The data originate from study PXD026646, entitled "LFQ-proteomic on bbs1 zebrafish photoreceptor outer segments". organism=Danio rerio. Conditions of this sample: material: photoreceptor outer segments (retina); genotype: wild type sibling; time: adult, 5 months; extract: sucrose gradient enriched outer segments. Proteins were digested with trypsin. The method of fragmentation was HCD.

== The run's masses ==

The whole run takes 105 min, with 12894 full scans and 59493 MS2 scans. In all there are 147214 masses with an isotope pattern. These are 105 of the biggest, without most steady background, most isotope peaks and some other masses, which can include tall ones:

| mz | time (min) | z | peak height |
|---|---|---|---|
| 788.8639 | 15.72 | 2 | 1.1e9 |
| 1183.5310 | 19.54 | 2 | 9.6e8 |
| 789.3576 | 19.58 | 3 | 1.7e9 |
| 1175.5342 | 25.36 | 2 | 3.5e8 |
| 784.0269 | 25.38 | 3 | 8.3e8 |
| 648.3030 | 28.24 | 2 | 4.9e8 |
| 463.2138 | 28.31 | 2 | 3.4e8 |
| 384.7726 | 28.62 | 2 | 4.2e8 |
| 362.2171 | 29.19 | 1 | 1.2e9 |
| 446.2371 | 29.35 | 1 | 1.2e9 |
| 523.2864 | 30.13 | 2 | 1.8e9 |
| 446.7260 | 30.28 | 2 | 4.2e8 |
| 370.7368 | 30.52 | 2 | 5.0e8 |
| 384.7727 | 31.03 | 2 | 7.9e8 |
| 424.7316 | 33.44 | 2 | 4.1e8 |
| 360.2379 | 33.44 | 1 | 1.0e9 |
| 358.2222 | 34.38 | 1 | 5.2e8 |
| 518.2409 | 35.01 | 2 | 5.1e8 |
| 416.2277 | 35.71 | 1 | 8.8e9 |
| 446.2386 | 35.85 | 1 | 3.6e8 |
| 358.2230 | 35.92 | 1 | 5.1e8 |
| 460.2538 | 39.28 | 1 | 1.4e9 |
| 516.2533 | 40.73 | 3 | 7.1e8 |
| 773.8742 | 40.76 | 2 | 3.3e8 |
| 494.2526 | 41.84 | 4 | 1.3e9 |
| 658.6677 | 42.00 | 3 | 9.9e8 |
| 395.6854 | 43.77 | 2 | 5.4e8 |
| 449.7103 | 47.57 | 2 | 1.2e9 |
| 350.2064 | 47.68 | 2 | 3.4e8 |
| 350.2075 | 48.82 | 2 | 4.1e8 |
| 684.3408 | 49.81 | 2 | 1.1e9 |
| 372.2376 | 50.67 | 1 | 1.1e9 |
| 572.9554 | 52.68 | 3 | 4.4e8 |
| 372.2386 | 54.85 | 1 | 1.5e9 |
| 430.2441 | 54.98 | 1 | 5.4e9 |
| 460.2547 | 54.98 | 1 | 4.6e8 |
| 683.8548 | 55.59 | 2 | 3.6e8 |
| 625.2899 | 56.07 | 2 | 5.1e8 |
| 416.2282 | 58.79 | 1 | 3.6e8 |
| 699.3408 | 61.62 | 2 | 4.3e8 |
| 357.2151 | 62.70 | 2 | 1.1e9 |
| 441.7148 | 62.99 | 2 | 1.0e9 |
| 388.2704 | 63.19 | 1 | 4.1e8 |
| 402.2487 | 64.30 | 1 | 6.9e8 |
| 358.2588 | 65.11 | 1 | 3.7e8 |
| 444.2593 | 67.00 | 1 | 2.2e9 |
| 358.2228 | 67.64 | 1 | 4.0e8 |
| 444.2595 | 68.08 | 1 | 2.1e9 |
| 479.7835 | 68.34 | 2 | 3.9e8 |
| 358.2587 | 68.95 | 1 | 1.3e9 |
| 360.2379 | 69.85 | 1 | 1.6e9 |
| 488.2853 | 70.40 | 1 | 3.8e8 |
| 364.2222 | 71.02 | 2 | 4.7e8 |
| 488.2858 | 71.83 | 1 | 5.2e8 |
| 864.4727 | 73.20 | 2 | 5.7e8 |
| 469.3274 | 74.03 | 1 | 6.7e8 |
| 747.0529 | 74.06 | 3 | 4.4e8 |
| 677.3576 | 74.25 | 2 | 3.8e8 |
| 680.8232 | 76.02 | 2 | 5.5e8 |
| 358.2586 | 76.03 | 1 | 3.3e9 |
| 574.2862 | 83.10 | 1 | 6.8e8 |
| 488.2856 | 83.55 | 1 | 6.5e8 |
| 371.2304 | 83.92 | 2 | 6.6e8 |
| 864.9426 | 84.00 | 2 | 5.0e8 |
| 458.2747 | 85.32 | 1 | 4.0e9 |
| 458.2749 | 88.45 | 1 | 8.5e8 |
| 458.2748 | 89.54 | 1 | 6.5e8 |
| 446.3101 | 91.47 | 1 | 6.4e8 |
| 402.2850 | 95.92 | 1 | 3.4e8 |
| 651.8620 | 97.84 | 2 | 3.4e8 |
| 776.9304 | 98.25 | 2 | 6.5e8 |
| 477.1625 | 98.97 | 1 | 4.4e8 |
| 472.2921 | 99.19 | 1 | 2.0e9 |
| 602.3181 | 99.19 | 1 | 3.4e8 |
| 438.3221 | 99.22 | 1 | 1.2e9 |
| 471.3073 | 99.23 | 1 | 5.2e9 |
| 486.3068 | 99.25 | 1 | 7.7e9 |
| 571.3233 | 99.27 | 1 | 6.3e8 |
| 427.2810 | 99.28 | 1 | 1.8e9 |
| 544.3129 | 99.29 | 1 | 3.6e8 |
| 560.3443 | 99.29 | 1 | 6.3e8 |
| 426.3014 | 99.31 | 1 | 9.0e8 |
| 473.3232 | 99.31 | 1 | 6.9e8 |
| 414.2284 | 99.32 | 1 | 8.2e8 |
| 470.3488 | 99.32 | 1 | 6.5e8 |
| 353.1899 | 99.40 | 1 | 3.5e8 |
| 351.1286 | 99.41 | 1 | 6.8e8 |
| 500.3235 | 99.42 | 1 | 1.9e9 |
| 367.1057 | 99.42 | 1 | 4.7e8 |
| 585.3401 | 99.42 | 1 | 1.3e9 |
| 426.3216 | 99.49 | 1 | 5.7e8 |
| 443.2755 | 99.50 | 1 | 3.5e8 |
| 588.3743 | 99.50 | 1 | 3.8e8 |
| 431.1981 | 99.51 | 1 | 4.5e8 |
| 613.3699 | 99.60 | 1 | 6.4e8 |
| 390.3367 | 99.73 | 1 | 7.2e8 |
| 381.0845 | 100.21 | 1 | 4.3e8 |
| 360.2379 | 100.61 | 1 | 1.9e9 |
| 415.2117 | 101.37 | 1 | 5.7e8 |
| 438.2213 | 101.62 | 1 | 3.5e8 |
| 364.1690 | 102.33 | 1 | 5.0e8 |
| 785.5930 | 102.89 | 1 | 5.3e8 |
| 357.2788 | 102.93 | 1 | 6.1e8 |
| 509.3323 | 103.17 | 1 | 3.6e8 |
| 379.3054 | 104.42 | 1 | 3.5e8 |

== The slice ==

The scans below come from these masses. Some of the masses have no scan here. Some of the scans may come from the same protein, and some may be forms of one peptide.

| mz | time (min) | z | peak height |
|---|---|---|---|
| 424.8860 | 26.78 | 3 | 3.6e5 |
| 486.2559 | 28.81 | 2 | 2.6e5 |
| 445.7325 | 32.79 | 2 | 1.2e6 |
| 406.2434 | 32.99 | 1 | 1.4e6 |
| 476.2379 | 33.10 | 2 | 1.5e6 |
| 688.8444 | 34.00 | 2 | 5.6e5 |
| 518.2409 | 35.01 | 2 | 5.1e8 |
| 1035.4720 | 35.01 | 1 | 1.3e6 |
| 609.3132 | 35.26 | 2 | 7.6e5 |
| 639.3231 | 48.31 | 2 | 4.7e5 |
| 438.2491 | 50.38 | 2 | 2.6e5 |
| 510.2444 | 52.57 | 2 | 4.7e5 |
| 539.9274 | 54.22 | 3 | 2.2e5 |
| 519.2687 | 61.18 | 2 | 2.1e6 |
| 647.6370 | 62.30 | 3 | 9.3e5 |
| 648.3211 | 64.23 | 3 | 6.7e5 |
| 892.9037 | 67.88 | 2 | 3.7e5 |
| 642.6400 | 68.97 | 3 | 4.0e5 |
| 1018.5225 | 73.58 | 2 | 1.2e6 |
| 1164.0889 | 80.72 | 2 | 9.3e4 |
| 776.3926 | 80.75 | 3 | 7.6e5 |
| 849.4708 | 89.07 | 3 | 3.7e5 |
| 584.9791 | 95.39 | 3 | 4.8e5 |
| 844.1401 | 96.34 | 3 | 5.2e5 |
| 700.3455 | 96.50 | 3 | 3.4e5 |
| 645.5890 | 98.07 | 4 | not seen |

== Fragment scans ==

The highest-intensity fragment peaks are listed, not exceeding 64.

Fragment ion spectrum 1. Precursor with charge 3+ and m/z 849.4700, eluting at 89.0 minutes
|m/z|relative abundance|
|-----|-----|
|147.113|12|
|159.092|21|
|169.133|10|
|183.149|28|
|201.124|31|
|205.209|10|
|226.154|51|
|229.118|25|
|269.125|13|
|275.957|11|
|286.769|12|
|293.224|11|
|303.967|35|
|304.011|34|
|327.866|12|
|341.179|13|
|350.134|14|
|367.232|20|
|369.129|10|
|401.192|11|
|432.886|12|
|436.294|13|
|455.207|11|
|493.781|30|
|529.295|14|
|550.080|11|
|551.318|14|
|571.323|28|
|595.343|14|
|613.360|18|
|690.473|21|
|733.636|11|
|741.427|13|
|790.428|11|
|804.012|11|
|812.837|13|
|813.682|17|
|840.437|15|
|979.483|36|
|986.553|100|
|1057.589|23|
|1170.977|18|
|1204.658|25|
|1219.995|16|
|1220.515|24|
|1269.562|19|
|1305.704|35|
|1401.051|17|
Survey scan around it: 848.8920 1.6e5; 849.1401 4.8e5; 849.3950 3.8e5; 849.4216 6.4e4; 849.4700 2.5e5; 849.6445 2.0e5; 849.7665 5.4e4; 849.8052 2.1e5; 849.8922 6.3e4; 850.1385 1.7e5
Labelled peaks: 147.113 (y_1), 201.124 (a_2), 229.118 (b_2), 493.781 (y_9^2+), 529.295 (y_10^2+), 571.323 (b_11^2+), 595.343 (b_6-H2O), 613.360 (b_6), 790.428 (y_7), 986.553 (y_9), 1057.589 (y_10), 1204.658 (y_11), 1305.704 (y_12)
Candidate sequences:
#1 VETGLLKPGM(ox)VVTFAPVNVTTEVK isolated at M+1 | good

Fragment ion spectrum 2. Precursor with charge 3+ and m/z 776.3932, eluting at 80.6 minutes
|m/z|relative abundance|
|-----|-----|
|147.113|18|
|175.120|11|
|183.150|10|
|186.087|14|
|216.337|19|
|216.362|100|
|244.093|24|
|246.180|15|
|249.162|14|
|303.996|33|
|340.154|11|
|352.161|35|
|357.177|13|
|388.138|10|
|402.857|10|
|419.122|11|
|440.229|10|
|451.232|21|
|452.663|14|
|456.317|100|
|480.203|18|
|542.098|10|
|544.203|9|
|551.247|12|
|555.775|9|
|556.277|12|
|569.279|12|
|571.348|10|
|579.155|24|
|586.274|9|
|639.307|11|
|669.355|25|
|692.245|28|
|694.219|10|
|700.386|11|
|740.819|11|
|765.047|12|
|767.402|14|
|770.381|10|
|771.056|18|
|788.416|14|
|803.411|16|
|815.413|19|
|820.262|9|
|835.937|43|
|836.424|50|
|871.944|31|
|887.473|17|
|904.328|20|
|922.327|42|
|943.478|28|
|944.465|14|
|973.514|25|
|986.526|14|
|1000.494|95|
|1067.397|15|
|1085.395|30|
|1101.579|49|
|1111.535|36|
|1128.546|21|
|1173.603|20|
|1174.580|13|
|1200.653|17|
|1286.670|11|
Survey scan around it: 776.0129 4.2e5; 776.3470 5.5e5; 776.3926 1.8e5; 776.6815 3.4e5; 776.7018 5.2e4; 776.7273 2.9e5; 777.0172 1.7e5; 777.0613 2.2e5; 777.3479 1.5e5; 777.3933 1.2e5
Labelled peaks: 175.120 (y_1), 244.093 (b_2), 340.154 (b_3-NH3), 357.177 (b_3), 586.274 (b_6), 639.307 (b_7-H2O), 770.381 (prec-H2O^3+), 803.411 (y_6), 835.937 (y_15^2+), 973.514 (y_8), 1173.603 (y_10), 1286.670 (y_11)
Candidate sequences:
#1 QDLGTAAPASEIAEGLNLHTYR | good
Further peaks fit a co-eluting peptide: C(cam)C(cam)EEITEYIQGGADEDPLVK [z=3] - 147.113 (y_1), 246.180 (y_2), 456.317 (y_4), 571.348 (y_5), 579.155 (b_4), 700.386 (y_6), 815.413 (y_7), 922.327 (b_7), 943.478 (y_9), 1000.494 (y_10), 1085.395 (b_8), 1128.546 (y_11)

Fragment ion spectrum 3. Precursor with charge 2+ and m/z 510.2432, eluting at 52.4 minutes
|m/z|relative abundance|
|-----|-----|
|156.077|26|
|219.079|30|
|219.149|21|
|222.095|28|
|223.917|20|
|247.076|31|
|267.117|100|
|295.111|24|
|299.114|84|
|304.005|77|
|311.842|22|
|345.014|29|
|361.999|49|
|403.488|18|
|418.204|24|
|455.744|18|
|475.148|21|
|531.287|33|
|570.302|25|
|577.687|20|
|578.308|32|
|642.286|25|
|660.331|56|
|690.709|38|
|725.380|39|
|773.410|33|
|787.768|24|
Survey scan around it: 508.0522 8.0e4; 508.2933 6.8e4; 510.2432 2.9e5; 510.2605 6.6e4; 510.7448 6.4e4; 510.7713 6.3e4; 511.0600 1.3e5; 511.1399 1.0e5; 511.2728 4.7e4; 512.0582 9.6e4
Labelled peaks: 219.079 (a_2), 247.076 (b_2), 418.204 (y_4), 531.287 (y_5), 660.331 (y_6), 773.410 (y_7)
Candidate sequences:
#1 DMIELDAGR | firm

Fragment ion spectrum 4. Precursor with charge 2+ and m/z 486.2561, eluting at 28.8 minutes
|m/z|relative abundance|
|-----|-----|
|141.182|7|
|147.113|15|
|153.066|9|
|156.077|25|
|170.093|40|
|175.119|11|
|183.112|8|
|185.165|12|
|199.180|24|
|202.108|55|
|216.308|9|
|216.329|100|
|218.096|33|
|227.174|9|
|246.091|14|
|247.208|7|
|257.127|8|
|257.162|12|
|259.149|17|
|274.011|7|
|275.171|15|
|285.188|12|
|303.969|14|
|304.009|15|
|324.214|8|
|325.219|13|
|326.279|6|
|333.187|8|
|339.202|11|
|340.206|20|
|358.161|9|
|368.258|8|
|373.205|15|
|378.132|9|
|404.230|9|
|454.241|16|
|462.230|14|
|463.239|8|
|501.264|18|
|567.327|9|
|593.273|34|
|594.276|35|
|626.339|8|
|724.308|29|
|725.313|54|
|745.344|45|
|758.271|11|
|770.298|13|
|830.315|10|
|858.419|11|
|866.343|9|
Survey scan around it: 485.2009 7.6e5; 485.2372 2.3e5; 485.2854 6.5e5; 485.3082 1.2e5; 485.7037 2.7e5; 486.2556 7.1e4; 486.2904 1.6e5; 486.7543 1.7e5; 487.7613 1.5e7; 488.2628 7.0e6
Labelled peaks: 147.113 (y_1), 199.180 (a_2), 227.174 (b_2), 501.264 (y_5), 745.344 (y_7), 858.419 (y_8)
Candidate sequences:
#1 LLDEPAADK | fair
Further peaks fit a co-eluting peptide: NMMMESAR [z=2] - 175.119 (y_1), 246.091 (b_2), 333.187 (y_3), 462.230 (y_4), 593.273 (y_5), 724.308 (y_6)

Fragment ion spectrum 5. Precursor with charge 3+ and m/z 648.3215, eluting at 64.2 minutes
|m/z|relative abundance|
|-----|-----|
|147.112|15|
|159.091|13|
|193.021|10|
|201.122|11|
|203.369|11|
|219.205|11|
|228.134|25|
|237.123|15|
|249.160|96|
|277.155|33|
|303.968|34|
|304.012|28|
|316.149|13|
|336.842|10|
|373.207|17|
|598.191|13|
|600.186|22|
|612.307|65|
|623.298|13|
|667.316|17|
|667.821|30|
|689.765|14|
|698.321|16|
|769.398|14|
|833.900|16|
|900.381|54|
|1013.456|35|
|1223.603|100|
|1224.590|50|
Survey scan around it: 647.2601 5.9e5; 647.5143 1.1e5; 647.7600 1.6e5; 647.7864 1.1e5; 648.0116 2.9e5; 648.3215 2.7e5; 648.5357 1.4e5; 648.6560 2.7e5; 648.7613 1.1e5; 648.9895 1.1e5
Labelled peaks: 201.122 (int LS), 228.134 (int VQ), 249.160 (a_2), 277.155 (b_2), 316.149 (int ESV), 612.307 (y_10^2+), 667.316 (y_11-H2O^2+), 667.821 (y_11-NH3^2+), 698.321 (y_5), 769.398 (y_13^2+), 833.900 (y_14^2+), 900.381 (y_7), 1013.456 (y_8), 1223.603 (y_10)
Candidate sequences:
#1 YLESVQPLLSDEEHQR | good

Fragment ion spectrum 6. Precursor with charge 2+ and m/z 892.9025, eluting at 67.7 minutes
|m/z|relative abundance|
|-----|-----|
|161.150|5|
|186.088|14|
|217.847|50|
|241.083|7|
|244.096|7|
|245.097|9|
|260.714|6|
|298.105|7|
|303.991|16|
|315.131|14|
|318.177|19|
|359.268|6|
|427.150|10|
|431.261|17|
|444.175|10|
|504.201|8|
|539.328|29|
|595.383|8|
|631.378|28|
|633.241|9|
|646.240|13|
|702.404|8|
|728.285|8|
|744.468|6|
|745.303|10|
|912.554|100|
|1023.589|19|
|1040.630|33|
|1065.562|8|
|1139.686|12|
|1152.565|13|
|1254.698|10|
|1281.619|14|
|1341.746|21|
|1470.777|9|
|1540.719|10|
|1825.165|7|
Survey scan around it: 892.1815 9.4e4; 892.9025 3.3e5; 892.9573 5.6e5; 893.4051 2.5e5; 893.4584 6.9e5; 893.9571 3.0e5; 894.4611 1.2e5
Labelled peaks: 245.097 (b_2), 504.201 (b_4), 539.328 (y_5), 633.241 (b_5), 702.404 (y_6), 1065.562 (y_9), 1152.565 (y_10), 1281.619 (y_11), 1540.719 (y_13)
Candidate sequences:
#1 PM(ox)C(cam)VESFSEYPPLGR | good

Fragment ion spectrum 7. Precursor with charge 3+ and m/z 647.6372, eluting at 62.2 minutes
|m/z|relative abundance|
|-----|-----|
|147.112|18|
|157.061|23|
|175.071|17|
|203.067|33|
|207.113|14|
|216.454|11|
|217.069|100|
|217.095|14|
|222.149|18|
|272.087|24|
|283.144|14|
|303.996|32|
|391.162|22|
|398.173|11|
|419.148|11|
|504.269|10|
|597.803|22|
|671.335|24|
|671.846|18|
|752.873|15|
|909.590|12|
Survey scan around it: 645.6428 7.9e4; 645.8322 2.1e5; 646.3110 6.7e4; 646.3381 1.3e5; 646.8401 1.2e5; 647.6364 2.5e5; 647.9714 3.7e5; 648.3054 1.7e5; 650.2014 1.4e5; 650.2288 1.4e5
Labelled peaks: 147.112 (y_1), 175.071 (a_2), 203.067 (b_2), 272.087 (b_3-H2O), 419.148 (b_4-H2O), 504.269 (y_4-CH4SO), 597.803 (y_10^2+), 671.335 (y_11^2+), 752.873 (y_12^2+)
Candidate sequences:
#1 SDSFYFANNTLIM(ox)HHK | good

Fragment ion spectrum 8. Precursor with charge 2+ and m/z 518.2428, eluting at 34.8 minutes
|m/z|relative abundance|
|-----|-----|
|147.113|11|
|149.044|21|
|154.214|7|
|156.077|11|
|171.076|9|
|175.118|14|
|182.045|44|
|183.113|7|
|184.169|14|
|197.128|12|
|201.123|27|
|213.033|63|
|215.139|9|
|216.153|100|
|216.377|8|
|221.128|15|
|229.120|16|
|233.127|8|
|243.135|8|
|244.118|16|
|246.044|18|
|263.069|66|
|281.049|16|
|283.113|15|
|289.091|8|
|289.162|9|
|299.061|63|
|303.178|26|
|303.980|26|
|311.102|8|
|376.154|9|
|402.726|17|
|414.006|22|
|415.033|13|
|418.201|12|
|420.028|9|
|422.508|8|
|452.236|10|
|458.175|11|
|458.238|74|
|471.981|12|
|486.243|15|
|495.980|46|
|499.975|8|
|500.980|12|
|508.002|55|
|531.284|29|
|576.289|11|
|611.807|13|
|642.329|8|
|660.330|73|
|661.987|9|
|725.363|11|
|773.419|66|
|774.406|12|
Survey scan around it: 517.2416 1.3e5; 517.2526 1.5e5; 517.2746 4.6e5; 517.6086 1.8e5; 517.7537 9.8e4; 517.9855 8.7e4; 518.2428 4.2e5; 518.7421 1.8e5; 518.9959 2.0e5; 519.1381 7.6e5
Relative to scan 3, the neutral mass is about 16.00 Da heavier. Recurring here: scan 3's y_4, y_5, y_6 and y_7. Shifted by that mass: scan 3's b_2 to 263.069.
Labelled peaks: 175.118 (y_1), 263.069 (b_2), 303.178 (y_3), 376.154 (b_3), 418.201 (y_4), 486.243 (prec-CH4SO^2+), 531.284 (y_5), 642.329 (y_6-H2O), 660.330 (y_6), 773.419 (y_7)
Candidate sequences:
#1 DM(ox)IELDAGR | firm

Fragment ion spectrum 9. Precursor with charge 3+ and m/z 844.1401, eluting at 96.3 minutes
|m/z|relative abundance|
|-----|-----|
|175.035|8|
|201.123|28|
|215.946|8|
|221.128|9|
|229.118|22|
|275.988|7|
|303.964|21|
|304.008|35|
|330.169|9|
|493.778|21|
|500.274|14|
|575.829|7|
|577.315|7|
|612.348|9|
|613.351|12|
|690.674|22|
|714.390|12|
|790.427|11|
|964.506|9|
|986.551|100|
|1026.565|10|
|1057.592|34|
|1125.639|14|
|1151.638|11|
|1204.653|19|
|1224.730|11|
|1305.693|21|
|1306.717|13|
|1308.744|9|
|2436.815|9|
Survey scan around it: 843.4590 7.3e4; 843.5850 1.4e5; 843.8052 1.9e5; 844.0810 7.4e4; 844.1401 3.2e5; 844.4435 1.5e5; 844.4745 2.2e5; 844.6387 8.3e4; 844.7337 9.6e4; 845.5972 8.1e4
Labelled peaks: 201.123 (a_2), 229.118 (b_2), 330.169 (b_3), 493.778 (y_9^2+), 500.274 (b_5), 577.315 (y_5), 613.351 (b_6), 790.427 (y_7), 986.551 (y_9), 1026.565 (b_10), 1057.592 (y_10), 1125.639 (b_11), 1204.653 (y_11), 1305.693 (y_12), 1308.744 (b_13-NH3)
Candidate sequences:
#1 VETGLLKPGMVVTFAPVNVTTEVK isolated at M+1 | firm

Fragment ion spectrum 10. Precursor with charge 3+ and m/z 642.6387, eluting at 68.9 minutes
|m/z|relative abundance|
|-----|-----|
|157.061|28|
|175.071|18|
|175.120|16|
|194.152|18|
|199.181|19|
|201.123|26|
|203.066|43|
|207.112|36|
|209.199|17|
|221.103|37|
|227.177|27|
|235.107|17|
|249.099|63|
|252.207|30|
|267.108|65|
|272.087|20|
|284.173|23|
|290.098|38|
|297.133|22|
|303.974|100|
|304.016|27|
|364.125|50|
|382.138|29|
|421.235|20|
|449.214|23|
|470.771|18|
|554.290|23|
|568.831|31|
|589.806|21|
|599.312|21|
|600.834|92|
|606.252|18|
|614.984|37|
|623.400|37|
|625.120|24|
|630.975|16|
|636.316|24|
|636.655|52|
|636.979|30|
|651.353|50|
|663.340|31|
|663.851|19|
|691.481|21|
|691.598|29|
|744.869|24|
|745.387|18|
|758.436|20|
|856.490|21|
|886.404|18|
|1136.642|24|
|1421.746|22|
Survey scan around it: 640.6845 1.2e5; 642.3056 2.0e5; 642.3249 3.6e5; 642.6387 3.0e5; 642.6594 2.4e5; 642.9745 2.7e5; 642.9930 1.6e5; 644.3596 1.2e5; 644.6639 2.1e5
Labelled peaks: 175.071 (a_2), 203.066 (b_2), 272.087 (b_3-H2O), 284.173 (y_2), 290.098 (b_3), 421.235 (y_3), 554.290 (y_9^2+), 589.806 (y_10^2+), 663.340 (y_11^2+), 744.869 (y_12^2+)
Candidate sequences:
#1 SDSFYFANNTLIMHHK isolated at M+1 | firm

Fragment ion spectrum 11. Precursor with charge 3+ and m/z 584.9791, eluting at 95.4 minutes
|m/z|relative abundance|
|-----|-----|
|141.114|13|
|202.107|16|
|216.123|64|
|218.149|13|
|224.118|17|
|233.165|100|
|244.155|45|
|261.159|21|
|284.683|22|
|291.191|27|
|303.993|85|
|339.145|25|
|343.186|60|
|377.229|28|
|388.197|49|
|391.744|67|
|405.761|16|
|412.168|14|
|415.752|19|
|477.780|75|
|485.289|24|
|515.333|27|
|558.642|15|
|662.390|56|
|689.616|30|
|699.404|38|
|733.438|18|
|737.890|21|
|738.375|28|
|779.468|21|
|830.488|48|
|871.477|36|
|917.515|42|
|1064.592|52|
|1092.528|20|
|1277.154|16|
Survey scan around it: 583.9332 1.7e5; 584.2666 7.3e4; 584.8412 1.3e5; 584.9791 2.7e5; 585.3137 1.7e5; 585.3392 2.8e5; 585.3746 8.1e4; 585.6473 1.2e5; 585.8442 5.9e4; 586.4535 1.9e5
Labelled peaks: 233.165 (a_2), 261.159 (b_2), 415.752 (y_7^2+), 515.333 (y_4), 662.390 (y_5), 733.438 (y_6), 737.890 (y_12-H2O^2+), 738.375 (y_12-NH3^2+), 830.488 (y_7), 917.515 (y_8), 1064.592 (y_9)
Candidate sequences:
#1 FIQYHFSPAFLNLR | firm

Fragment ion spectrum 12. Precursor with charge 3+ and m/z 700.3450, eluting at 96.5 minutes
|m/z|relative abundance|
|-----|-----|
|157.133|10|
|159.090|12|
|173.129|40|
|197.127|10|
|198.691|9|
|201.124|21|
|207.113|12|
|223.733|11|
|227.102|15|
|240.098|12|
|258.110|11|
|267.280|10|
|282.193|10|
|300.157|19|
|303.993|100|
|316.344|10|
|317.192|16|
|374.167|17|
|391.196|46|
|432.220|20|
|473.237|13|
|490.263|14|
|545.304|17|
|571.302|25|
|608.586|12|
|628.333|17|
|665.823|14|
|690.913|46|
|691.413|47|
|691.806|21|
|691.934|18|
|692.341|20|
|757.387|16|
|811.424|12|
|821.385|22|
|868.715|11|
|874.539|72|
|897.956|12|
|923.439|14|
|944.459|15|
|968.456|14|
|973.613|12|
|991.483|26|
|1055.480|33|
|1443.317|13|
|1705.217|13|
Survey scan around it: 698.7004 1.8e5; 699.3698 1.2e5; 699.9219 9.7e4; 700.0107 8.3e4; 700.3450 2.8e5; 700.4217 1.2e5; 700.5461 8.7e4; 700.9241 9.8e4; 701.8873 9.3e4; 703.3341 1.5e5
Labelled peaks: 173.129 (a_2), 201.124 (b_2), 258.110 (int DAA), 300.157 (int IDA), 317.192 (y_3), 432.220 (y_4), 473.237 (int PEFV), 545.304 (y_5), 571.302 (b_5), 692.341 (y_6), 757.387 (y_7-CH4SO), 821.385 (y_7), 944.459 (b_8), 968.456 (y_8), 991.483 (y_9-CH4SO), 1055.480 (y_9)
Candidate sequences:
#1 TVEQIPEFVSFEM(ox)IDAAR isolated at M+1 | firm

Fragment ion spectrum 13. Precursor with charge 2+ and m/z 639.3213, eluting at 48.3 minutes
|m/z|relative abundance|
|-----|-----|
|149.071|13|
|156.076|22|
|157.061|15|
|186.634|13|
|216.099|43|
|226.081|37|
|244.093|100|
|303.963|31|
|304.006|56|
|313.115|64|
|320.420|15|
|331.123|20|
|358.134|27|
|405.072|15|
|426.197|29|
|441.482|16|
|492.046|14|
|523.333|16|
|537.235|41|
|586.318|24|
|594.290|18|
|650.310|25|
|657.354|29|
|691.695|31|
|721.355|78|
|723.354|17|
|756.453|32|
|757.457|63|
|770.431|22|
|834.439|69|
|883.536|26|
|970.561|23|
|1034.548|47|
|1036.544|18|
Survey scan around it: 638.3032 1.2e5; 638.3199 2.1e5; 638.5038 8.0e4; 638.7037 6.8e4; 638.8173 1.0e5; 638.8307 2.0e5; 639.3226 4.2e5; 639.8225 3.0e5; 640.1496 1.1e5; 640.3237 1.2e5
Labelled peaks: 216.099 (a_2), 226.081 (b_2-H2O), 244.093 (b_2), 313.115 (b_3-H2O), 331.123 (b_3), 426.197 (b_4-H2O), 537.235 (y_4), 586.318 (y_5-CH4SO), 650.310 (y_5), 657.354 (y_6-CH4SO), 721.355 (y_6), 834.439 (y_7), 970.561 (y_9-CH4SO), 1034.548 (y_9)
Candidate sequences:
#1 NESLIAINM(ox)EK | firm

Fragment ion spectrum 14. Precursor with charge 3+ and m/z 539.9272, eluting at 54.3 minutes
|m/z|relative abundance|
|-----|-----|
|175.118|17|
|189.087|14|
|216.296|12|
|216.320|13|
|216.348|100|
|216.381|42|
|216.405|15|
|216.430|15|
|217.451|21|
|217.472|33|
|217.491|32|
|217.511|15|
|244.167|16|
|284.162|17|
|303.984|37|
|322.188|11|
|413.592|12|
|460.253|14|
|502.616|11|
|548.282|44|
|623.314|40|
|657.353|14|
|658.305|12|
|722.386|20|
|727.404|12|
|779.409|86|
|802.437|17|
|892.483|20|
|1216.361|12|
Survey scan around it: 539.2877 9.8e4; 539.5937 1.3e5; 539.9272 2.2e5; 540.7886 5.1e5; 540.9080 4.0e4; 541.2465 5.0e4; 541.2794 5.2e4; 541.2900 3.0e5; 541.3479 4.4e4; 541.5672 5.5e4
Labelled peaks: 175.118 (y_1), 189.087 (b_2), 284.162 (b_3-H2O), 322.188 (y_2), 548.282 (y_4), 658.305 (y_10^2+)
Candidate sequences:
#1 TSIHNFMTHPEFR isolated at M+1 | good

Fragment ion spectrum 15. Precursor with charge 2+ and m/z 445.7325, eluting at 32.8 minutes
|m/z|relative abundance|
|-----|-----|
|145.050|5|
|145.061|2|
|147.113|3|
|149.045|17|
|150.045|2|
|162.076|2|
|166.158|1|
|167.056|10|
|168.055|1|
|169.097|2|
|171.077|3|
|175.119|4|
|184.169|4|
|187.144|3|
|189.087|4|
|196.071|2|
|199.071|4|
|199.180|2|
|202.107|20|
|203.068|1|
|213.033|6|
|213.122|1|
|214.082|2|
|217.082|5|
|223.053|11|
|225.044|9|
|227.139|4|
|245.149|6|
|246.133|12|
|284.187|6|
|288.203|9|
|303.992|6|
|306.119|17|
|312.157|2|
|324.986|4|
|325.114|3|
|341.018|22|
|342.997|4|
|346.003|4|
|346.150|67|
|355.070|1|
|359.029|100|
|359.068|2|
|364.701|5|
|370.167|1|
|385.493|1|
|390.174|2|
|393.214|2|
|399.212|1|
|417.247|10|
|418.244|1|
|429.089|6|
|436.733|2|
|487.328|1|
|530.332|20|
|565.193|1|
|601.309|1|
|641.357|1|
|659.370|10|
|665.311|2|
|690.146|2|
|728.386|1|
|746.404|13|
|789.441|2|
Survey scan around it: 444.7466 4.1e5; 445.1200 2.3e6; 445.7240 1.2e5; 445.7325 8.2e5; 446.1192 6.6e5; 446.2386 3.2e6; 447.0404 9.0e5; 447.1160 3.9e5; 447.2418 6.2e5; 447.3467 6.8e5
Labelled peaks: 145.061 (b_2), 175.119 (y_1), 214.082 (b_3-H2O), 288.203 (y_2), 364.701 (y_6-H2O^2+), 417.247 (y_3), 436.733 (prec-H2O^2+), 530.332 (y_4), 641.357 (y_5-H2O), 659.370 (y_5), 728.386 (y_6-H2O), 746.404 (y_6)
Candidate sequences:
#1 GSSELELR | firm

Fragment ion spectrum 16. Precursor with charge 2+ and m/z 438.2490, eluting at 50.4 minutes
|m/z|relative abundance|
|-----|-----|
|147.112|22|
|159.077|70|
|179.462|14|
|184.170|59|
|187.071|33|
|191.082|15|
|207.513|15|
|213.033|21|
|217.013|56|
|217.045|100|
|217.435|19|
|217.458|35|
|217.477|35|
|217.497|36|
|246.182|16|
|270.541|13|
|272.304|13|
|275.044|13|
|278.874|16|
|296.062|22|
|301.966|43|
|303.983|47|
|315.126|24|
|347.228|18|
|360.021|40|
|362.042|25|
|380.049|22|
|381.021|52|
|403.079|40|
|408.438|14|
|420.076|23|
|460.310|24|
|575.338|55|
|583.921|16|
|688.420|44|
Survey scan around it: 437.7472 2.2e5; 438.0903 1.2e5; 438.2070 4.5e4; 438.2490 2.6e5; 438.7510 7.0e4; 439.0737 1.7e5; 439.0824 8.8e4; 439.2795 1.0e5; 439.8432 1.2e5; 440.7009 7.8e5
Labelled peaks: 147.112 (y_1), 159.077 (a_2), 187.071 (b_2), 246.182 (y_2), 347.228 (y_3), 460.310 (y_4), 575.338 (y_5), 688.420 (y_6)
Candidate sequences:
#1 DALDITVK isolated at M+1 | firm

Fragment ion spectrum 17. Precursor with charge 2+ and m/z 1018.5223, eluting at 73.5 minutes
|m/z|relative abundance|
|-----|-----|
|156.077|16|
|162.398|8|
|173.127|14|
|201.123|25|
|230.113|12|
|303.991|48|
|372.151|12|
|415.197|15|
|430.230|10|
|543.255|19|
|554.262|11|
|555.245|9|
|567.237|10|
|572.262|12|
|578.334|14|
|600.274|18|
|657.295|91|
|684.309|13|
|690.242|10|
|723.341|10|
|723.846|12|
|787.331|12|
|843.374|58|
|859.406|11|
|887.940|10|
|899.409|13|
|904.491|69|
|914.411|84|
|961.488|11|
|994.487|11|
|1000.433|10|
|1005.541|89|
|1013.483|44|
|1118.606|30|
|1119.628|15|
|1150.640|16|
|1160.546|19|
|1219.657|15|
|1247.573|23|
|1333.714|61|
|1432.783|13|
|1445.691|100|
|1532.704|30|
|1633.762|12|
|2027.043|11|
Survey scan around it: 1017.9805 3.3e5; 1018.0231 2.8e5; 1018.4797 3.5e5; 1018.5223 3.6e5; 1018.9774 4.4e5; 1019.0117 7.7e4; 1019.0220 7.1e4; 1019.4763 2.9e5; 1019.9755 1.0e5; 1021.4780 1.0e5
Labelled peaks: 173.127 (a_2), 201.123 (b_2), 430.230 (int NTIT), 578.334 (y_5), 899.409 (b_9-H2O), 904.491 (y_8), 1005.541 (y_9), 1013.483 (b_10-NH3), 1219.657 (y_11), 1333.714 (y_12), 1432.783 (y_13)
Candidate sequences:
#1 SLASEDVNTITPTQGFNIK isolated at M+1 | good

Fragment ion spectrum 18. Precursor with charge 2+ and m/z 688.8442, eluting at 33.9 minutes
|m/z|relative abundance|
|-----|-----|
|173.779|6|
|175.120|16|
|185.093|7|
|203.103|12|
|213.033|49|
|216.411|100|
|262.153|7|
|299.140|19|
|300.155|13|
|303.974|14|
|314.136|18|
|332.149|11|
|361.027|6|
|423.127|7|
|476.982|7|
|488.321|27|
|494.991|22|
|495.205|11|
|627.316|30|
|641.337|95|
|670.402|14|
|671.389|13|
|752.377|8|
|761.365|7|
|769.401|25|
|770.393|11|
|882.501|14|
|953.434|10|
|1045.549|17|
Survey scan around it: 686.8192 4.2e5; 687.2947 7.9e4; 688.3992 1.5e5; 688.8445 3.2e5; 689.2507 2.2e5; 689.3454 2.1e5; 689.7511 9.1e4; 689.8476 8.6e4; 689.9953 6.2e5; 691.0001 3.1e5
Labelled peaks: 175.120 (y_1), 185.093 (b_2-H2O), 203.103 (b_2), 262.153 (y_2), 314.136 (b_3-H2O), 332.149 (b_3), 495.205 (b_4), 641.337 (y_6), 752.377 (y_7-NH3), 769.401 (y_7), 882.501 (y_8), 1045.549 (y_9)
Candidate sequences:
#1 TTEYLQPNPASR | firm

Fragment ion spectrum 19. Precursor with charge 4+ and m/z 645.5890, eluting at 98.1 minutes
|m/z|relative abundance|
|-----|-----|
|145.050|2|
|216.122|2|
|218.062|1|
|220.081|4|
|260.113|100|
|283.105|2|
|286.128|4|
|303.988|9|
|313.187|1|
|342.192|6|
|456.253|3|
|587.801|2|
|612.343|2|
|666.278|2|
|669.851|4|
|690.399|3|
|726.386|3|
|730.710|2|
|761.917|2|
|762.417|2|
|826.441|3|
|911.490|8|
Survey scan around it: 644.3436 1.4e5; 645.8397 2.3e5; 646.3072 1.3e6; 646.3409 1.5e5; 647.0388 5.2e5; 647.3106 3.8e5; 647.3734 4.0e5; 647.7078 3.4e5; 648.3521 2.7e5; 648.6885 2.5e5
Labelled peaks: 283.105 (b_3-H2O), 456.253 (y_8^2+), 612.343 (y_11^2+), 669.851 (y_12^2+), 726.386 (y_13^2+), 761.917 (y_14^2+), 762.417 (y_14^2+ M+1), 826.441 (y_15^2+), 911.490 (y_8)
Candidate sequences:
#1 EGNAAGTTLLEALDAIQPPTRPTDK | good

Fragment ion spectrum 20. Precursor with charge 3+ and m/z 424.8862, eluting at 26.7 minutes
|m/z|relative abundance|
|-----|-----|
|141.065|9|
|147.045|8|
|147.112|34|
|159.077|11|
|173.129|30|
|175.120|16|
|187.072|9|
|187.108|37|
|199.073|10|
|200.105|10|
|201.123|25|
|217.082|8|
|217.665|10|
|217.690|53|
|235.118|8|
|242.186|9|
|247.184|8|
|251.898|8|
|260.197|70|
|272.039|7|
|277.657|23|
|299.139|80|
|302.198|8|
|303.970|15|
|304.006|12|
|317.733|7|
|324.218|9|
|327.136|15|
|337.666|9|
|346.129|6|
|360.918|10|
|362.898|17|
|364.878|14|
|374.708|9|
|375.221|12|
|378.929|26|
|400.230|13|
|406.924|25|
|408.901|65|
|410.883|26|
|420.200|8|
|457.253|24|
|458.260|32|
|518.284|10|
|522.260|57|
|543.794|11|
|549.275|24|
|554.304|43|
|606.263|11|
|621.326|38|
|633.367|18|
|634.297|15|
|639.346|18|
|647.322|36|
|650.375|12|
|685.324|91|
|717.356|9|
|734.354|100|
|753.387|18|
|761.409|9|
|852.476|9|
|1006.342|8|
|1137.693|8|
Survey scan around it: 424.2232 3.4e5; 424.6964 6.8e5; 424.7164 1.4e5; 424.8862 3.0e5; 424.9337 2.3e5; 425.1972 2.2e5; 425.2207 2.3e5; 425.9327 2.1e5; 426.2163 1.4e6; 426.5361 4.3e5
Labelled peaks: 159.077 (a_2), 175.120 (y_1), 187.072 (b_2), 277.657 (y_5^2+), 400.230 (y_3), 457.253 (y_4), 543.794 (y_10^2+), 554.304 (y_5), 606.263 (b_6), 852.476 (y_8)
Candidate sequences:
#1 GEPHANLPGPQR | good

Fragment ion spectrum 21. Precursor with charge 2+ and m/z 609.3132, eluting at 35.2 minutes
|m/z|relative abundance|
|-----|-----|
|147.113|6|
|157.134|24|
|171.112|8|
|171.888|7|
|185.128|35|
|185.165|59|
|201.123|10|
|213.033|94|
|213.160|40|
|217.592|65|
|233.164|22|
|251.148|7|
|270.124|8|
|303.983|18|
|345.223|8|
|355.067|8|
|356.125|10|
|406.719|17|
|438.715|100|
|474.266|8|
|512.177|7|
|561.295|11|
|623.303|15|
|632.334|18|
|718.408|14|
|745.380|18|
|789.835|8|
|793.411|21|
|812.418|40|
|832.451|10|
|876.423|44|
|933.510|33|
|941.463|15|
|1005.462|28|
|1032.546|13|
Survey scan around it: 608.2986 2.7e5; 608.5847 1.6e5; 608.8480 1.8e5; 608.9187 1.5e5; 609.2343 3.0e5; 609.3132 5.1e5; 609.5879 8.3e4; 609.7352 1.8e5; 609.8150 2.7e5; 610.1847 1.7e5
Labelled peaks: 185.165 (a_2), 213.160 (b_2), 345.223 (y_3), 438.715 (y_8^2+), 474.266 (y_4), 561.295 (y_5), 632.334 (y_6), 876.423 (y_8), 941.463 (y_9-CH4SO), 1005.462 (y_9)
Candidate sequences:
#1 VIEPM(ox)ASEGLR | firm

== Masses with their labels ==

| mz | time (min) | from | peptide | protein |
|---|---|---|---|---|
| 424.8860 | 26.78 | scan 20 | GEPHANLPGPQR | cpt1aa |
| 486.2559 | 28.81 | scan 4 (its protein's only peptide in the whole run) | LLDEPAADK (uncertain) | tcea1, if the peptide is right (rests on one peptide) |
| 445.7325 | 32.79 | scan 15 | GSSELELR | arl3l2 |
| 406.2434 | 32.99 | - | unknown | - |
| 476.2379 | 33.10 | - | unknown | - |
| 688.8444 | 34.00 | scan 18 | TTEYLQPNPASR | sh3gl2b |
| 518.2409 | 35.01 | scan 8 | DM(ox)IELDAGR | unc119c |
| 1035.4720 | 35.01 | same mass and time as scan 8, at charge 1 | DM(ox)IELDAGR | unc119c |
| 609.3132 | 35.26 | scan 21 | VIEPM(ox)ASEGLR | atp2b1a |
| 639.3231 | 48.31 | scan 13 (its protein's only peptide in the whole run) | NESLIAINM(ox)EK | fam162a (rests on one peptide) |
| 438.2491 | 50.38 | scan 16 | DALDITVK isolated at M+1 | sh3gl2b |
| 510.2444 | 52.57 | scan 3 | DMIELDAGR | unc119c |
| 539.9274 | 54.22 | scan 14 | TSIHNFMTHPEFR isolated at M+1 | atp2b1a |
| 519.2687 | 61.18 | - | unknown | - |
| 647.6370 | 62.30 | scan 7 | SDSFYFANNTLIM(ox)HHK | unc119c |
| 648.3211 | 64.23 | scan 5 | YLESVQPLLSDEEHQR | cpt1aa |
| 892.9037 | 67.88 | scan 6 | PM(ox)C(cam)VESFSEYPPLGR | a variant or close relative of eef1a |
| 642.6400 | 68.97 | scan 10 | SDSFYFANNTLIMHHK isolated at M+1 | unc119c |
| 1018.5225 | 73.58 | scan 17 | SLASEDVNTITPTQGFNIK isolated at M+1 | arl3l2 |
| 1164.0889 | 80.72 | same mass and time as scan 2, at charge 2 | QDLGTAAPASEIAEGLNLHTYR | arl3l2 |
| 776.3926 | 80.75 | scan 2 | QDLGTAAPASEIAEGLNLHTYR | arl3l2 |
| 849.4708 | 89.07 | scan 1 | VETGLLKPGM(ox)VVTFAPVNVTTEVK isolated at M+1 | a variant or close relative of eef1a |
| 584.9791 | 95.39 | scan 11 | FIQYHFSPAFLNLR | unc119c |
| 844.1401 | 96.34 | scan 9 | VETGLLKPGMVVTFAPVNVTTEVK isolated at M+1 | a variant or close relative of eef1a |
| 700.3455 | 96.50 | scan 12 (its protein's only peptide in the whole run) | TVEQIPEFVSFEM(ox)IDAAR isolated at M+1 | fam162a (rests on one peptide) |
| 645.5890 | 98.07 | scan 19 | EGNAAGTTLLEALDAIQPPTRPTDK | a variant or close relative of eef1a |

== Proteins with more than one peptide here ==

- Scans 1, 6, 9 and 19: 3 peptides of Elongation factor 1-alpha (eef1a, Q92005) or of its close relatives.
- Scans 2, 15 and 17: 3 peptides of ADP-ribosylation factor-like protein 3 (arl3l2, Q6PC43). These scans cover residues 17-24, 41-59 and 133-154 of its 187 residues.
- Scans 3, 7, 8, 10 and 11: 3 peptides of Protein unc-119 homolog B-B isoform X8 (unc119c, A0A8M3AR02). These scans cover residues 133-155 and 230-245 of its 261 residues.
- Scans 5 and 20: 2 peptides of Carnitine palmitoyltransferase 1Aa (Liver) isoform X1 (cpt1aa, A0AC58FZ10). These scans cover residues 188-203 and 508-519 of its 774 residues.
- Scans 12 and 13: 2 peptides of Family with sequence similarity 162 member A (fam162a, F1QIC6). These scans cover residues 74-91 and 124-134 of its 156 residues.
- Scans 14 and 21: 2 peptides of Plasma membrane calcium-transporting ATPase 1 isoform X1 (atp2b1a, A0AC58J5Q6). These scans cover residues 636-646 and 1172-1184 of its 1257 residues.
- Scans 16 and 18: 2 peptides of SH3 domain containing GRB2 like 2b, endophilin A1 (sh3gl2b, A0AB13A3G1). These scans cover residues 54-65 and 129-136 of its 349 residues.